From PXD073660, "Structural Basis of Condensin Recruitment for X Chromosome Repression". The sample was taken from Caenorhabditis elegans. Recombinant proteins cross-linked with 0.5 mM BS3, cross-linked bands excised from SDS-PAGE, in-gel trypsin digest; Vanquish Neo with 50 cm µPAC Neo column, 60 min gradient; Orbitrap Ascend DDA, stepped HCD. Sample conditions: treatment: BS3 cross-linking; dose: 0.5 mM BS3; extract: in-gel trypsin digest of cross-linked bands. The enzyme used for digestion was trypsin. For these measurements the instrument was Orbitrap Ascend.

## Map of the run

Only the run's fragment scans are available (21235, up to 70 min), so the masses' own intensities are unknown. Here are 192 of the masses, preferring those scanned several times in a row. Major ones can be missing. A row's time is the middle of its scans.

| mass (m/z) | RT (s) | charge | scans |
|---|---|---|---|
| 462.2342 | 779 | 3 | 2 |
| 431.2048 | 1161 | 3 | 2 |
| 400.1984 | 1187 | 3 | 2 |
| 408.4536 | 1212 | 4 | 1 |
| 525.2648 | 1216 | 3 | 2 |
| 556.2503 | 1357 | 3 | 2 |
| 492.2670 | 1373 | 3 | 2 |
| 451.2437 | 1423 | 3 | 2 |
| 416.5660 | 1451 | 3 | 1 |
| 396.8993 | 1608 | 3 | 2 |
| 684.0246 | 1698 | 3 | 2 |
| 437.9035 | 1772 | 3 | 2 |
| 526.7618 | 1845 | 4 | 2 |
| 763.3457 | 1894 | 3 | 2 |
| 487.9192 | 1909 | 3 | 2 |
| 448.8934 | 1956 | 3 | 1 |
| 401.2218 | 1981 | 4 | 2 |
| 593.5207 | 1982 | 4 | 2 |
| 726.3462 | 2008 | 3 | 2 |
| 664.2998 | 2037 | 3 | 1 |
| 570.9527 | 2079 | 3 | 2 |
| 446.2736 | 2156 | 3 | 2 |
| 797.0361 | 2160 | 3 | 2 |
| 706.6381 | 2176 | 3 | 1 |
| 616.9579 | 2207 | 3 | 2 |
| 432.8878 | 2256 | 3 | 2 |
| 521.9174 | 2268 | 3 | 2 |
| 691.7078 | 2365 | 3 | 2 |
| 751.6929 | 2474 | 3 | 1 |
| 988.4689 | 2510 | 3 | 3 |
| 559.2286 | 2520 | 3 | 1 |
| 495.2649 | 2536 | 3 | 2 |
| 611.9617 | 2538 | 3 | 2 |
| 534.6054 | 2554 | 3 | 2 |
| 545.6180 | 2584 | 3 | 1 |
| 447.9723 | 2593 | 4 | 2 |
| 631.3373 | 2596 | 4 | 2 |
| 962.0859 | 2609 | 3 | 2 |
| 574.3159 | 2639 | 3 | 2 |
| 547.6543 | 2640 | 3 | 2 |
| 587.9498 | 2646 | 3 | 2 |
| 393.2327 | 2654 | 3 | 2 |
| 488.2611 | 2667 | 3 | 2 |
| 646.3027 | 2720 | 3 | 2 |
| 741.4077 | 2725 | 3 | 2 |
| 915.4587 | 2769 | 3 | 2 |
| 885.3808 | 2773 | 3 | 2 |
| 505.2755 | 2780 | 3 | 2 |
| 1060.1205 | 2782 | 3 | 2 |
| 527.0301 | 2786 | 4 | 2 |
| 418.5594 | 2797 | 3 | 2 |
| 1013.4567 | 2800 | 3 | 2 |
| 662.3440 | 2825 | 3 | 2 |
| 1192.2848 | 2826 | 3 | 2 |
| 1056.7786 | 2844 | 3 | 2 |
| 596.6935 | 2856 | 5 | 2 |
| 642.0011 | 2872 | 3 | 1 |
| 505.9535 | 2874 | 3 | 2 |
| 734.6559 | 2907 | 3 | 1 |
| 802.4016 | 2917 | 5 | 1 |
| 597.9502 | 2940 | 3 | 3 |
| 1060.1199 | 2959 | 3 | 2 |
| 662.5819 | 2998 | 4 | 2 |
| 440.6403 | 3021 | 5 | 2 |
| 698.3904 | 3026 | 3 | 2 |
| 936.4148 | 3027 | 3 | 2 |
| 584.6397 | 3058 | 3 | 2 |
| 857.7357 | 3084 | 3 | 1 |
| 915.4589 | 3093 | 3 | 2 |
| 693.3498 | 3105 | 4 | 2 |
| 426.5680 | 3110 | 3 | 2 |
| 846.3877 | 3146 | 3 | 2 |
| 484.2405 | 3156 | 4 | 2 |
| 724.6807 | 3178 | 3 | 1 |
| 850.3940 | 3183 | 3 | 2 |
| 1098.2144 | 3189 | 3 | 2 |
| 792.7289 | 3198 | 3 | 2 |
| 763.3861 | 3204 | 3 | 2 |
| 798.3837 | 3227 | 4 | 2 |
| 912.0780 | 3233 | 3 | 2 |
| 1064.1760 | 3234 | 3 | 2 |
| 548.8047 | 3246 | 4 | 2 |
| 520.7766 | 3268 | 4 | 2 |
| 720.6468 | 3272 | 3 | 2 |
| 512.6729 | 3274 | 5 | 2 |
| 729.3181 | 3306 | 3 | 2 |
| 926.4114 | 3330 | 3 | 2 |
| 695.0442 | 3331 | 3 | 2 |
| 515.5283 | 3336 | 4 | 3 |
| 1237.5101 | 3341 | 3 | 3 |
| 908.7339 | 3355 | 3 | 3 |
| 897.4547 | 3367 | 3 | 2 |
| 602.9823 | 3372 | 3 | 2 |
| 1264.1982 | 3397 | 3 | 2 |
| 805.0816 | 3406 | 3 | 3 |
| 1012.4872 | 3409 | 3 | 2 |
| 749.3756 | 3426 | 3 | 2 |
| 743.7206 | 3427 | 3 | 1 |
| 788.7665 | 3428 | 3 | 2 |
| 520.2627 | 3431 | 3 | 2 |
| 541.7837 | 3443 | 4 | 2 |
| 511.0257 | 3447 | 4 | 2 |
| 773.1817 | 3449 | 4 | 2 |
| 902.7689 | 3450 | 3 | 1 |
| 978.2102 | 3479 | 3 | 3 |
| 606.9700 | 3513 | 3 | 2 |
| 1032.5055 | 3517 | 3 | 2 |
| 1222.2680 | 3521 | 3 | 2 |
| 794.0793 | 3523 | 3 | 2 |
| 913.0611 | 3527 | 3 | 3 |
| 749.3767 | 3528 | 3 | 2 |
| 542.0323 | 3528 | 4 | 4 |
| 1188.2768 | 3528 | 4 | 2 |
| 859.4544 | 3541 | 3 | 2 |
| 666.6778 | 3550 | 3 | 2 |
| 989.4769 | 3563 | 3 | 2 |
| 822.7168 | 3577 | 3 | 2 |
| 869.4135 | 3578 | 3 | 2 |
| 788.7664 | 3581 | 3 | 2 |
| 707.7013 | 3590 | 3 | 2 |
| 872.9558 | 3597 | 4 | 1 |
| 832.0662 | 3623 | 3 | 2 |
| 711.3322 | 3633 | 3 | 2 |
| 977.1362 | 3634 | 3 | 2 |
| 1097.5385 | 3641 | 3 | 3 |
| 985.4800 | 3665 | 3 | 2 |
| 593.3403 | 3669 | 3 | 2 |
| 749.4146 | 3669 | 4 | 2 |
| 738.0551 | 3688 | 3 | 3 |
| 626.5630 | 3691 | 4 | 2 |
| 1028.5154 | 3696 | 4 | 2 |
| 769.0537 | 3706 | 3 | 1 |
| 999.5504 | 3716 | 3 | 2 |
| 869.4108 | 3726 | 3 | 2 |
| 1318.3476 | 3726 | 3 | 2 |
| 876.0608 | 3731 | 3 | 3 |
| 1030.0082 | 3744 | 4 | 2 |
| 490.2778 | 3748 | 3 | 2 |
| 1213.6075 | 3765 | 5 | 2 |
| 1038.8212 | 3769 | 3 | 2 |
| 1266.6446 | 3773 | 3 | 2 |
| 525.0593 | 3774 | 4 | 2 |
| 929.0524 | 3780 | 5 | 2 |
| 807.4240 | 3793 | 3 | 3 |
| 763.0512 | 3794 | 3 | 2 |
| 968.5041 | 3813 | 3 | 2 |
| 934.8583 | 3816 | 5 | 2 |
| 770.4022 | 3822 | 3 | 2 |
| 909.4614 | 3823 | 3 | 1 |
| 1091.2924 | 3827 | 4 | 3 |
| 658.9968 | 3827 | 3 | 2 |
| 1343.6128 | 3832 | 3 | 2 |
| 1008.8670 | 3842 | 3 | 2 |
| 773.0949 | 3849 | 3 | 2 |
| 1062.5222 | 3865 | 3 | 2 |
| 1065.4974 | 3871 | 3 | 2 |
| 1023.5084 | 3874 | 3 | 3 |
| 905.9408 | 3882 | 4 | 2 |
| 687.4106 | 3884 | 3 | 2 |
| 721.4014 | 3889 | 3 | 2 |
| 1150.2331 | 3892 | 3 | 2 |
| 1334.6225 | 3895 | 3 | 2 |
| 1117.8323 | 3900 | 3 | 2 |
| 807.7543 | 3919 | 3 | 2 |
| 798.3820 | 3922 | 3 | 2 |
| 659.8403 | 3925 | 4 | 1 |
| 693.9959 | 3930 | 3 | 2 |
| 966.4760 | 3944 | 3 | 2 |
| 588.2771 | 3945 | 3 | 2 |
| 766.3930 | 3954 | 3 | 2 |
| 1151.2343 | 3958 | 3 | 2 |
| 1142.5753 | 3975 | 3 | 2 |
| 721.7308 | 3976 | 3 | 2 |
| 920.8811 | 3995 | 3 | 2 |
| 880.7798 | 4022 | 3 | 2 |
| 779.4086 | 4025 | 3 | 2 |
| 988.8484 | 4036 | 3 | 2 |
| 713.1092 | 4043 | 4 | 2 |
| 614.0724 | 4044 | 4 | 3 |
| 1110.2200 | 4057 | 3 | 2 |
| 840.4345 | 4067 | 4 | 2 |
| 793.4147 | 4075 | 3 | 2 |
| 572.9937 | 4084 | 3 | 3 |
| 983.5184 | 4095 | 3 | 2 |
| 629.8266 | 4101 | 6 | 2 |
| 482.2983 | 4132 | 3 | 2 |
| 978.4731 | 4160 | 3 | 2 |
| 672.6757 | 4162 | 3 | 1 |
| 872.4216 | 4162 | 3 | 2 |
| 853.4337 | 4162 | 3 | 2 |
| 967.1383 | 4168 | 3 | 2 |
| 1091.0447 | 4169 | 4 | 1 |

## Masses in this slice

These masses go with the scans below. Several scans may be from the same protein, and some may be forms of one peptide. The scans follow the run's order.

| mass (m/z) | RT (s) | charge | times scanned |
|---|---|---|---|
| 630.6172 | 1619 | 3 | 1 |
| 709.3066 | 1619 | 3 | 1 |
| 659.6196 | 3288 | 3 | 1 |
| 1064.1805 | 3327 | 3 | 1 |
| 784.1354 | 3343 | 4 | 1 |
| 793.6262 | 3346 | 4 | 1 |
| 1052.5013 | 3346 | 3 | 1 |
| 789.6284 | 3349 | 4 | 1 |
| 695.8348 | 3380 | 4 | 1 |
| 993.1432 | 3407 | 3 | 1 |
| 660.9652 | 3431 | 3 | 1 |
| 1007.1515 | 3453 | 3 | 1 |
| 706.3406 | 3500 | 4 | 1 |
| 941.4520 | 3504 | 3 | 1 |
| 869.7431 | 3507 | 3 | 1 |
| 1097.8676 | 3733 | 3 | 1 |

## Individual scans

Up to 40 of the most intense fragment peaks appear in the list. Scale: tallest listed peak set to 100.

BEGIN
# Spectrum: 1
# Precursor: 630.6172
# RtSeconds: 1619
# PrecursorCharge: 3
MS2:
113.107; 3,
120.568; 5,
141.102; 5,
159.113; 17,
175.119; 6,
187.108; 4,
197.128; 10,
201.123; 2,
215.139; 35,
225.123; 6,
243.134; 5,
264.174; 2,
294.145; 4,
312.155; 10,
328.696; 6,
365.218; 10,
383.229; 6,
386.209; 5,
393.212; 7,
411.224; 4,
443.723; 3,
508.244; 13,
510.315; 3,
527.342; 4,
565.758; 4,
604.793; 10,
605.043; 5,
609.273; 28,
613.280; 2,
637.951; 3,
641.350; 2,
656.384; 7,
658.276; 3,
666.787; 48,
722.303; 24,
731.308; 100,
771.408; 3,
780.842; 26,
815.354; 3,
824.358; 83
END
Potential peptides:
1) ELSVEDSDEDDEPVRR, probability 0.99
Assigned peaks: y1 = 175.119; y4 = 527.342; y4(2+) = 264.174; y5 = 656.384; y5(2+) = 328.696; y6 = 771.408; y6(2+) = 386.209; y7(2+) = 443.723; y8(2+) = 508.244; y9(2+) = 565.758; y10(2+) = 609.273; y11(2+) = 666.787; y12(2+) = 731.308; y13(2+) = 780.842; y14(2+) = 824.358; b2 = 243.134; y4-NH3 = 510.315; y11-NH3(2+) = 658.276; y12-H2O(2+) = 722.303; y14-H2O(2+) = 815.354; b2-H2O = 225.123; b3-H2O = 312.155; b4-H2O = 411.224; a2 = 215.139; internal SV-CO = 159.113; internal SV = 187.108; internal PV = 197.128; internal LS = 201.123

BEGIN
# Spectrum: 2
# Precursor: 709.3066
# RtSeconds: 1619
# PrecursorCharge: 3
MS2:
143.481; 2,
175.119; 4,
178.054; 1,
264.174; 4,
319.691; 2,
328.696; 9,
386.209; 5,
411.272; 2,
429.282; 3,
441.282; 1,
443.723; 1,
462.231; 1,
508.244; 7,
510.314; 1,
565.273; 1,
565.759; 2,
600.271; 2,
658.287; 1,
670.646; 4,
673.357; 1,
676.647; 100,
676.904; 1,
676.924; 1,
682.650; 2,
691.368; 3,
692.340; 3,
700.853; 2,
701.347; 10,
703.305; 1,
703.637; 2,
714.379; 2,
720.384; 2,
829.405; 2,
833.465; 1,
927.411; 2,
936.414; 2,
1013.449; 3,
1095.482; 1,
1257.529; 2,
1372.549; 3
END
Compared with scan 1, this peptide measures about 236.07 Da heavier. The peaks in common include scan 1's y1, y4(2+), y5(2+), y6(2+), y7(2+), y8(2+) and y9(2+).
Potential peptides:
1) RELSVEDS(ph)DEDDEPVRR, probability 0.99
Assigned peaks: y1 = 175.119; y4(2+) = 264.174; y5(2+) = 328.696; y6(2+) = 386.209; y7(2+) = 443.723; y8(2+) = 508.244; y9(2+) = 565.759; b6 = 714.379; b7 = 829.405; y4-NH3 = 510.314; y5-H2O(2+) = 319.691; y10-H3PO4(2+) = 600.271; y16-H3PO4(2+) = 936.414; b9-H3PO4 = 1013.449; b11-H3PO4 = 1257.529; b12-H3PO4 = 1372.549; b16-H3PO4(2+) = 927.411; precursor-H3PO4(3+) = 676.647; precursor-H2O(3+) = 703.305; precursor-NH3(3+) = 703.637

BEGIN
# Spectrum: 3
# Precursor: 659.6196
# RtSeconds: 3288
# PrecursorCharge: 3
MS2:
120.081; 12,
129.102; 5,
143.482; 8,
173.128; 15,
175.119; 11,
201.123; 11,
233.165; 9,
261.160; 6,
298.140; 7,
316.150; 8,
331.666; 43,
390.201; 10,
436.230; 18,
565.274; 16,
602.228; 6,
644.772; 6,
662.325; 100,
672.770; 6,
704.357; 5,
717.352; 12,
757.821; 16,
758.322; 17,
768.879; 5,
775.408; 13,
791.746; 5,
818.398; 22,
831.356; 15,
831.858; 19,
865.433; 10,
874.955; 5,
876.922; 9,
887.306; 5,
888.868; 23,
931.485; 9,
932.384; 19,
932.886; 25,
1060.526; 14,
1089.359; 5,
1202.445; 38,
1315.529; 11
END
Potential peptides:
1) LSDFGLDDDSDLPEFNR with a sodium ion in place of a proton (+21.982 Da) (unlocalised), probability 0.90
Assigned peaks: y1 = 175.119; y3 = 436.230; y4 = 565.274; y5 = 662.325; y5(2+) = 331.666; y6 = 775.408; y11(2+) = 672.770; y13(2+) = 757.821; y14(2+) = 831.356; y15(2+) = 888.868; y16(2+) = 932.384; b2 = 201.123; b3 = 316.150; b11 = 1202.445; b12 = 1315.529; b3-H2O = 298.140; a2 = 173.128; immonium F = 120.081; y13(2+)+i = 758.322; y14(2+)+i = 831.858; y16(2+)+i = 932.886

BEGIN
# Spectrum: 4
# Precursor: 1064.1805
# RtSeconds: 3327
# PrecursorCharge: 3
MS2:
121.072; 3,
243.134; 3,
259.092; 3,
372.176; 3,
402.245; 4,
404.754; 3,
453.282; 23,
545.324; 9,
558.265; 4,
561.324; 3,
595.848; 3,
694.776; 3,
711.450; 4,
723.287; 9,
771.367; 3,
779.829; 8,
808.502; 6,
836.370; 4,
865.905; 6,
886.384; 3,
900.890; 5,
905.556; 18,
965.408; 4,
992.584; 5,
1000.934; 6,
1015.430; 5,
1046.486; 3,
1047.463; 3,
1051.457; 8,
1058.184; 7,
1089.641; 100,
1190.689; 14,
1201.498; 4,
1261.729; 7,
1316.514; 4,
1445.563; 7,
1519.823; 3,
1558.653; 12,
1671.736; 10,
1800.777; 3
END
Potential peptides:
1) RQVEEEDEE(cam)DELIEEATPSPPPIVVQR, probability 0.80
Assigned peaks: y3 = 402.245; y6 = 711.450; y7 = 808.502; y7(2+) = 404.754; y8 = 905.556; y8(2+) = 453.282; y9 = 992.584; y10 = 1089.641; y10(2+) = 545.324; y11 = 1190.689; y11(2+) = 595.848; y12 = 1261.729; y14 = 1519.823; b6 = 771.367; b7 = 886.384; b8 = 1015.430; b9 = 1201.498; b10 = 1316.514; b11 = 1445.563; b11(2+) = 723.287; b12 = 1558.653; b12(2+) = 779.829; b13 = 1671.736; b13(2+) = 836.370; b14 = 1800.777; b14(2+) = 900.890; b15(2+) = 965.408; b16(2+) = 1000.934; b17(2+) = 1051.457; precursor-H2O(3+) = 1058.184; internal EL = 243.134; internal EE = 259.092; internal IEE = 372.176

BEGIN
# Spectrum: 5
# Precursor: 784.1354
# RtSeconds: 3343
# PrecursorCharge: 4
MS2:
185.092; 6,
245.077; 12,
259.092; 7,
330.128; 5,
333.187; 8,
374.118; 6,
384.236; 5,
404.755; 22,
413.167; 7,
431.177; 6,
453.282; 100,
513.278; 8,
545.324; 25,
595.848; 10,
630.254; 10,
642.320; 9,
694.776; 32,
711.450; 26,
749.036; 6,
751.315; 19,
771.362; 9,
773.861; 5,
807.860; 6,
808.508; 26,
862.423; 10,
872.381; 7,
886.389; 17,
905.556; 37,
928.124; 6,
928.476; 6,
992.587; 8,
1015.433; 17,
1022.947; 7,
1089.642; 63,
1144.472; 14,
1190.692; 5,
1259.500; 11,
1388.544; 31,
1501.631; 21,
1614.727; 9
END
Potential peptides:
1) RQVEEEDEEDELIEEATPSPPPIVVQR, probability 0.99
Assigned peaks: y6 = 711.450; y7 = 808.508; y7(2+) = 404.755; y8 = 905.556; y8(2+) = 453.282; y9 = 992.587; y10 = 1089.642; y10(2+) = 545.324; y11 = 1190.692; y11(2+) = 595.848; b3 = 384.236; b4 = 513.278; b5 = 642.320; b6 = 771.362; b7 = 886.389; b8 = 1015.433; b9 = 1144.472; b10 = 1259.500; b10(2+) = 630.254; b11 = 1388.544; b11(2+) = 694.776; b12 = 1501.631; b12(2+) = 751.315; b13(2+) = 807.860; b14(2+) = 872.381; b17(2+) = 1022.947; internal PS = 185.092; internal ED = 245.077; internal EE = 259.092; internal EEA = 330.128; internal EED = 374.118; internal EEAT = 431.177

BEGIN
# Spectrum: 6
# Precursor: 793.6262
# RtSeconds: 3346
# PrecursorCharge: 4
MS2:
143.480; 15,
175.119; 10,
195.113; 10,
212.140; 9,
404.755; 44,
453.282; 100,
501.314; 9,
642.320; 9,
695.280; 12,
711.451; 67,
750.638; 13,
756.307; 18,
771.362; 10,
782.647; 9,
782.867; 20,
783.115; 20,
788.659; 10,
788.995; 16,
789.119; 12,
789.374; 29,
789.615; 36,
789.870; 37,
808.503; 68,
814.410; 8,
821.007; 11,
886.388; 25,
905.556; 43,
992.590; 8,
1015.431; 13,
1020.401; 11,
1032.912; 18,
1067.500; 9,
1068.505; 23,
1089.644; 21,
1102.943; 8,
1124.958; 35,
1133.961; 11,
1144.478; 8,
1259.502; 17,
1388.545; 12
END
Relative to scan 5, the neutral mass is about 37.96 Da heavier. Shared peaks include scan 5's b11, y6, y7, y7(2+), y8, y8(2+), y9 and y10.
Potential peptides:
1) RQVEEEDEEDELIEEATPSPPPIVVQR plus a potassium ion in place of a proton (+37.956 Da), site not determined, probability 0.90
Assigned peaks: y1 = 175.119; y4 = 501.314; y6 = 711.451; y7 = 808.503; y7(2+) = 404.755; y8 = 905.556; y8(2+) = 453.282; y9 = 992.590; y10 = 1089.644; b5 = 642.320; b6 = 771.362; b7 = 886.388; b8 = 1015.431; b9 = 1144.478; b10 = 1259.502; b11 = 1388.545; b19(2+) = 1133.961; b17-H2O(2+) = 1032.912; b19-H2O(2+) = 1124.958; precursor-H2O(4+) = 789.119; precursor-NH3(4+) = 789.374; internal PP = 195.113

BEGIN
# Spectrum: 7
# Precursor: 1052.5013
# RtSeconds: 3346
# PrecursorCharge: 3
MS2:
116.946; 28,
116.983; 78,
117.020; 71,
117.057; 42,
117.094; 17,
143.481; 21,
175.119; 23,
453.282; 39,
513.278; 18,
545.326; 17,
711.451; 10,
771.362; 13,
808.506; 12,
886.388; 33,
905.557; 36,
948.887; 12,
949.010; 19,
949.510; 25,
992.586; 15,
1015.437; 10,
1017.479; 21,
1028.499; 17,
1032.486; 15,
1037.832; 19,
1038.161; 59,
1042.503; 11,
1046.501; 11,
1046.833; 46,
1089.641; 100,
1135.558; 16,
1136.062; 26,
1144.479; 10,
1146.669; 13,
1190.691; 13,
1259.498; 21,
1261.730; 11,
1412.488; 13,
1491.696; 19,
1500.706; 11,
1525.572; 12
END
Compared with scan 5, this peptide measures about 21.97 Da heavier. The peaks in common include scan 5's y6, y7, y8, y8(2+), y9, y10, y10(2+) and y11.
Potential peptides:
1) RQVEEEDEEDELIEEATPSPPPIVVQR and a sodium ion in place of a proton (+21.982 Da), position not fixed by the fragments, probability 0.90
Assigned peaks: y1 = 175.119; y6 = 711.451; y7 = 808.506; y8 = 905.557; y8(2+) = 453.282; y9 = 992.586; y10 = 1089.641; y10(2+) = 545.326; y11 = 1190.691; y12 = 1261.730; y17(2+) = 949.010; y20(2+) = 1135.558; b4 = 513.278; b6 = 771.362; b7 = 886.388; b8 = 1015.437; b9 = 1144.479; b10 = 1259.498; y26-NH3(2+) = 1491.696; precursor-H2O(3+) = 1046.501; precursor-NH3(3+) = 1046.833; y17(2+)+i = 949.510; y20(2+)+i = 1136.062

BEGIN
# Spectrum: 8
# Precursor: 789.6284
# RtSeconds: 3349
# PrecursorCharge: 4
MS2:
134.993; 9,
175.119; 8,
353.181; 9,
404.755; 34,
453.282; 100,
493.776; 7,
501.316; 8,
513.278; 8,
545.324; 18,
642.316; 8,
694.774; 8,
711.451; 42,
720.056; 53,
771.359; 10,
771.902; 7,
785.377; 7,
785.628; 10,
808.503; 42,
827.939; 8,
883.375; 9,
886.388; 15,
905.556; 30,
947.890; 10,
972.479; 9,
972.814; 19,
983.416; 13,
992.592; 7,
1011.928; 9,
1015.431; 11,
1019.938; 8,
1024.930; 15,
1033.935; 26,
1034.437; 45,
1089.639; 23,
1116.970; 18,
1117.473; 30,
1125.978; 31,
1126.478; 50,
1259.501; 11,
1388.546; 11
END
The same neutral mass as scan 7, in a different charge state and at about the same time. Shared peaks include scan 7's y1, y6, y7, y8, y8(2+), y9, y10 and y10(2+).
Potential peptides:
1) RQVEEEDEEDELIEEATPSPPPIVVQR, carrying a sodium ion in place of a proton (+21.982 Da) at an undetermined site, probability 0.90
Assigned peaks: y1 = 175.119; y4 = 501.316; y6 = 711.451; y7 = 808.503; y7(2+) = 404.755; y8 = 905.556; y8(2+) = 453.282; y9 = 992.592; y10 = 1089.639; y10(2+) = 545.324; y15(2+) = 827.939; b4 = 513.278; b5 = 642.316; b6 = 771.359; b7 = 886.388; b8 = 1015.431; b10 = 1259.501; b11 = 1388.546; b11(2+) = 694.774; b14(2+) = 883.375; b15(2+) = 947.890; b16(2+) = 983.416; b17(2+) = 1033.935; b19(2+) = 1125.978; b17-H2O(2+) = 1024.930; b19-H2O(2+) = 1116.970; b19-NH3(2+) = 1117.473; precursor-NH3(4+) = 785.377; precursor-NH3(4+)+i = 785.628; b17(2+)+i = 1034.437; b19(2+)+i = 1126.478

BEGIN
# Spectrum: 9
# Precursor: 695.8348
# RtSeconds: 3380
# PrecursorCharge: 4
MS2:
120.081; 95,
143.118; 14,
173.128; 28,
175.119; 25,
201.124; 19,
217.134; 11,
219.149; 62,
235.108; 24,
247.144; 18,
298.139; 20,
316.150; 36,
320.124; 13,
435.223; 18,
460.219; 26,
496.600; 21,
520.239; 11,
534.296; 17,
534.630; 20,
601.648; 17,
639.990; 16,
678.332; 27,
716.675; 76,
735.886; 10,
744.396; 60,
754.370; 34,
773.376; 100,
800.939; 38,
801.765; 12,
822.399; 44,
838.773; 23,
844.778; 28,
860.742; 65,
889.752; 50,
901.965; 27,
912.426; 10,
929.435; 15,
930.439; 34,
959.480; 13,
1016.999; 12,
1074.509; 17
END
Compared with scan 3, the neutral mass is about 803.47 Da heavier. Shared peaks include that scan's b2, b3 and y1. Shifted by that mass, divided by the ion's charge: that scan's y11(2+) to 1074.509 (y18(2+) here).
Potential peptides:
1) LSDFGLDDDSDLPEFNRFPPATRR, probability 0.99
Assigned peaks: y1 = 175.119; y12(2+) = 744.396; y12(3+) = 496.600; y13(2+) = 800.939; y13(3+) = 534.296; y15(2+) = 901.965; y15(3+) = 601.648; y16(2+) = 959.480; y16(3+) = 639.990; y17(2+) = 1016.999; y17(3+) = 678.332; y18(2+) = 1074.509; y18(3+) = 716.675; y19(3+) = 754.370; y20(3+) = 773.376; y21(3+) = 822.399; y22(3+) = 860.742; y23(3+) = 889.752; b2 = 201.124; b3 = 316.150; b5 = 520.239; y12-NH3(2+) = 735.886; b3-H2O = 298.139; a2 = 173.128; internal DFG = 320.124; immonium F = 120.081; y13(3+)+i = 534.630

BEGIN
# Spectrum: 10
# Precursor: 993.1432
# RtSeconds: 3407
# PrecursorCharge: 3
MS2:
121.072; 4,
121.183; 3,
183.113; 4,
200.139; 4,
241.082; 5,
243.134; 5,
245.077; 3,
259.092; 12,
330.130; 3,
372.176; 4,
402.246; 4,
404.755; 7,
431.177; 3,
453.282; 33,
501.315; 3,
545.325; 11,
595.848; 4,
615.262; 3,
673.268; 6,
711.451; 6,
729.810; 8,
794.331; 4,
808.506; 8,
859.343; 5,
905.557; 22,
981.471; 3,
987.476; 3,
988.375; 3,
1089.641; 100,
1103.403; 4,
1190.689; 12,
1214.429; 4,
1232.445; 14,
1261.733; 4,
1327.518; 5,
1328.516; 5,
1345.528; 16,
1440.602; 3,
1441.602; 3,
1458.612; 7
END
Compared with scan 5, the neutral mass is about 156.10 Da lighter. The peaks in common include scan 5's y7, y7(2+), y8, y8(2+), y10, y10(2+), y11 and y11(2+). Shifted by that mass: that scan's b6 to 615.262 (b5 here), b9 to 988.375 (b8 here), b10 to 1103.403 (b9 here), b11 to 1232.445 (b10 here), b12 to 1345.528 (b11 here).
Potential peptides:
1) QVEEEDEEDELIEEATPSPPPIVVQR, probability 0.99
Assigned peaks: y3 = 402.246; y4 = 501.315; y6 = 711.451; y7 = 808.506; y7(2+) = 404.755; y8 = 905.557; y8(2+) = 453.282; y10 = 1089.641; y10(2+) = 545.325; y11 = 1190.689; y11(2+) = 595.848; y12 = 1261.733; b5 = 615.262; b8 = 988.375; b9 = 1103.403; b10 = 1232.445; b11 = 1345.528; b12 = 1458.612; b10-H2O = 1214.429; b11-H2O = 1327.518; b12-H2O = 1440.602; a2 = 200.139; precursor-NH3(3+) = 987.476; internal EE-H2O = 241.082; internal EL = 243.134; internal ED = 245.077; internal EE = 259.092; internal EEA = 330.130; internal IEE = 372.176; internal EEAT = 431.177; b11-H2O+i = 1328.516; b12-H2O+i = 1441.602

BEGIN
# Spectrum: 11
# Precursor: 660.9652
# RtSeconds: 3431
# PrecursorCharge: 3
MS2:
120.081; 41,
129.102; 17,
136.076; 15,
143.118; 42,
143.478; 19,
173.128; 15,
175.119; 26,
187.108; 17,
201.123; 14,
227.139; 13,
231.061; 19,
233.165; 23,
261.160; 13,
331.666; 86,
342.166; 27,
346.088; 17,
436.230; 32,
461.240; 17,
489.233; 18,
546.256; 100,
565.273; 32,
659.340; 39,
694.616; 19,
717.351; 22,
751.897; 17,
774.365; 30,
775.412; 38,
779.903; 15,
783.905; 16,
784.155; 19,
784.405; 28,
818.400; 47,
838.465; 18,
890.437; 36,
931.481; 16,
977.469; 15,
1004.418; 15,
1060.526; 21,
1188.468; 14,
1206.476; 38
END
Relative to scan 3, the neutral mass is about 4.04 Da heavier. Shared peaks include that scan's y1, y3, y4, y5(2+) and y6. Moved by the same mass: scan 3's b11 to 1206.476.
Potential peptides:
1) (+26)-LSDFGLDDDSDLPEFNR, probability 0.90
Assigned peaks: y1 = 175.119; y3 = 436.230; y4 = 565.273; y5(2+) = 331.666; y6 = 775.412; y7 = 890.437; y8 = 977.469; b2 = 227.139; b3 = 342.166; b4 = 489.233; b5 = 546.256; b6 = 659.340; b7 = 774.365; b9 = 1004.418; b11 = 1206.476; b11-H2O = 1188.468; a4 = 461.240; internal DD = 231.061; internal DDD = 346.088; immonium F = 120.081

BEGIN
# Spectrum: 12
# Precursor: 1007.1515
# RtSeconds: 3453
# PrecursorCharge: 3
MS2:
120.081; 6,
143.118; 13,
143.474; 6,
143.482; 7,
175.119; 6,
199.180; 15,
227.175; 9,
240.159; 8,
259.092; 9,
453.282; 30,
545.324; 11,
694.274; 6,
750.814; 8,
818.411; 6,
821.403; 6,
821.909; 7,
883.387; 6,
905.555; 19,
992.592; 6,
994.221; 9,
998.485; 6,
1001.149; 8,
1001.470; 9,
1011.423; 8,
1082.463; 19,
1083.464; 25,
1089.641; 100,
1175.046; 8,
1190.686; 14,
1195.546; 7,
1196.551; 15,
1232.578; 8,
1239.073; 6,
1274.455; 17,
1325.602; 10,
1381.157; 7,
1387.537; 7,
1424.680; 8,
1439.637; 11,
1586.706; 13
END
Potential peptides: none found

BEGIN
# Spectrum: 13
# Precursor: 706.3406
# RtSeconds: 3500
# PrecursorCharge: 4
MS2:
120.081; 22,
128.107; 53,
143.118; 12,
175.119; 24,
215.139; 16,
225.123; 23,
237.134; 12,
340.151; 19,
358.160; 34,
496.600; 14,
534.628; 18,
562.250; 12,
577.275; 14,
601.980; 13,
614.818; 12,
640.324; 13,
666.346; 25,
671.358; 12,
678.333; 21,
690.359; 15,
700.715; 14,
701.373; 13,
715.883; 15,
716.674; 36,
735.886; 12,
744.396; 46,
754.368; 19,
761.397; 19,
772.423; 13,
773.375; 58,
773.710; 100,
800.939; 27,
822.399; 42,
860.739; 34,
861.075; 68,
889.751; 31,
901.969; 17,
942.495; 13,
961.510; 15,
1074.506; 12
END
Potential peptides:
1) (ac)-LSDFGLDDDSDLPEFNRFPPATRR, probability 0.40
Assigned peaks: y1 = 175.119; y12(2+) = 744.396; y12(3+) = 496.600; y13(2+) = 800.939; y15(2+) = 901.969; y17(3+) = 678.333; y18(2+) = 1074.506; y18(3+) = 716.674; y19(3+) = 754.368; y20(3+) = 773.375; y21(3+) = 822.399; y22(3+) = 860.739; y23(3+) = 889.751; b3 = 358.160; b5 = 562.250; y12-NH3(2+) = 735.886; b2-H2O = 225.123; b3-H2O = 340.151; a1 = 128.107; a2 = 215.139; immonium F = 120.081; y20(3+)+i = 773.710; y22(3+)+i = 861.075

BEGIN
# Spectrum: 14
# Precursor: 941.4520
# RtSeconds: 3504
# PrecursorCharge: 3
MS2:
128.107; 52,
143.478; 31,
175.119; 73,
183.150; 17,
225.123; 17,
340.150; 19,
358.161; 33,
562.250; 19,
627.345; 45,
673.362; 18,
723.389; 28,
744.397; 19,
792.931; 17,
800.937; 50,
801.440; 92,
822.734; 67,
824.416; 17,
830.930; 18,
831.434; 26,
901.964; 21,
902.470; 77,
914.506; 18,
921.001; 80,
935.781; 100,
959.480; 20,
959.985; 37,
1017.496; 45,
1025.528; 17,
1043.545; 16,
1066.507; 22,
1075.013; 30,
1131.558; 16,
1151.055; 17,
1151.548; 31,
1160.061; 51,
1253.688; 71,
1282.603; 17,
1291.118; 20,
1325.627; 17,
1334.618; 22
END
Potential peptides:
1) (ac)-LSDFGLDDDSDLPEFNRFPPATRR, probability 0.40
Assigned peaks: y1 = 175.119; y12(2+) = 744.397; y13(2+) = 800.937; y15(2+) = 901.964; y16(2+) = 959.480; b3 = 358.161; b5 = 562.250; y20-NH3(2+) = 1151.055; b2-H2O = 225.123; b3-H2O = 340.150; a1 = 128.107; precursor-NH3(3+) = 935.781; y13(2+)+i = 801.440; y16(2+)+i = 959.985; y20-NH3(2+)+i = 1151.548

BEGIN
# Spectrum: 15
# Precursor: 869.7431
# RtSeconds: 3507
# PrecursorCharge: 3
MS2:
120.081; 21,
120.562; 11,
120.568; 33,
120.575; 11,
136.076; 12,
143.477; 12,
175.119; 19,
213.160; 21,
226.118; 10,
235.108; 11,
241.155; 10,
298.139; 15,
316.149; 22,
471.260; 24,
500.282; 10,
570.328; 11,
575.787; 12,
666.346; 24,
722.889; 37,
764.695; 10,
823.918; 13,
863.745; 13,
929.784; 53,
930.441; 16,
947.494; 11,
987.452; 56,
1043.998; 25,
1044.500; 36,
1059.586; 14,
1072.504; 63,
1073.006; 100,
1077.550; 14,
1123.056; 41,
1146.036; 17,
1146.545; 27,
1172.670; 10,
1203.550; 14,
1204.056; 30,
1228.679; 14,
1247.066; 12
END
Potential peptides: unassigned

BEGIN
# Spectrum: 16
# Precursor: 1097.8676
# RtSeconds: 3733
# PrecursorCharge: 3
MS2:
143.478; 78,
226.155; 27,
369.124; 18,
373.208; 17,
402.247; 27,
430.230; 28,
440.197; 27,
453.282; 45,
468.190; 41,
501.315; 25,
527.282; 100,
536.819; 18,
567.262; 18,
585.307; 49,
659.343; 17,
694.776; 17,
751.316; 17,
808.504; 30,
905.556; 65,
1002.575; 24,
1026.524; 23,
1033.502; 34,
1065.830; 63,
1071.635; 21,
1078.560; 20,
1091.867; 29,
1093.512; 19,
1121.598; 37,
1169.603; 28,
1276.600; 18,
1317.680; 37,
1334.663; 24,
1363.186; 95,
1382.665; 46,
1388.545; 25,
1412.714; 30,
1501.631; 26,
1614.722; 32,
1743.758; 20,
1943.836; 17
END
Potential peptides:
1) RQVEEEDEEDELIEEATPSPPPIVVQ(deam)RR as its M+1 isotope, probability 0.35
2) RQVEEEDEEDELIEEATPSPPPIVVQRR as its M+2 isotope, probability 0.20
Deamidation and a 13C precursor both add about 1 Da.
Assigned peaks for the leading candidate: b11 = 1388.545; b11(2+) = 694.776; b12 = 1501.631; b12(2+) = 751.316; b13 = 1614.722; b14 = 1743.758; b16 = 1943.836; precursor-NH3(3+) = 1091.867

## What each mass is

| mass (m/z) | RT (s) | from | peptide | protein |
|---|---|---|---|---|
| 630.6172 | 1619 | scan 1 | ELSVEDSDEDDEPVRR | dpy-27 |
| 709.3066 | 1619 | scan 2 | RELSVEDS(ph)DEDDEPVRR | dpy-27 |
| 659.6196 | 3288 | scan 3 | LSDFGLDDDSDLPEFNR with a sodium ion in place of a proton (+21.982 Da); the site is not settled | dpy-27 |
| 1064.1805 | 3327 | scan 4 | RQVEEEDEE(cam)DELIEEATPSPPPIVVQR (uncertain) | dpy-27, if the peptide is right |
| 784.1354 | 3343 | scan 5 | RQVEEEDEEDELIEEATPSPPPIVVQR | dpy-27 |
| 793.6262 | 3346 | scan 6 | RQVEEEDEEDELIEEATPSPPPIVVQR with a potassium ion in place of a proton (+37.956 Da); the site is not settled | dpy-27 |
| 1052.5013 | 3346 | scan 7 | RQVEEEDEEDELIEEATPSPPPIVVQR, carrying a sodium ion in place of a proton (+21.982 Da) at an undetermined site | dpy-27 |
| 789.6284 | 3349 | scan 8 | RQVEEEDEEDELIEEATPSPPPIVVQR and a sodium ion in place of a proton (+21.982 Da), position not fixed by the fragments | dpy-27 |
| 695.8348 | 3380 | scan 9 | LSDFGLDDDSDLPEFNRFPPATRR | dpy-27 |
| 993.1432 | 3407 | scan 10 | QVEEEDEEDELIEEATPSPPPIVVQR | dpy-27 |
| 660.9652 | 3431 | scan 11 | (+26)-LSDFGLDDDSDLPEFNR | dpy-27 |
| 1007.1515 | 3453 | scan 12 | unknown | - |
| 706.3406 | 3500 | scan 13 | (ac)-LSDFGLDDDSDLPEFNRFPPATRR (only a guess) | dpy-27, if the peptide is right |
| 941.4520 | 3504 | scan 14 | (ac)-LSDFGLDDDSDLPEFNRFPPATRR (only a guess) | dpy-27, if the peptide is right |
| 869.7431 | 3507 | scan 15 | unknown | - |
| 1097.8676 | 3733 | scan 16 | RQVEEEDEEDELIEEATPSPPPIVVQ(deam)RR as its M+1 isotope (only a guess) | dpy-27, if the peptide is right |

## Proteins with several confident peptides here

- Scans 1, 2, 3, 5, 6, 7, 8, 9, 10 and 11: 6 peptides of Chromosome condensation protein dpy-27 (dpy-27, P48996). These scans cover residues 1393-1432 and 1436-1462 of its 1469 residues. Scans 4, 13, 14 and 16 may belong here too.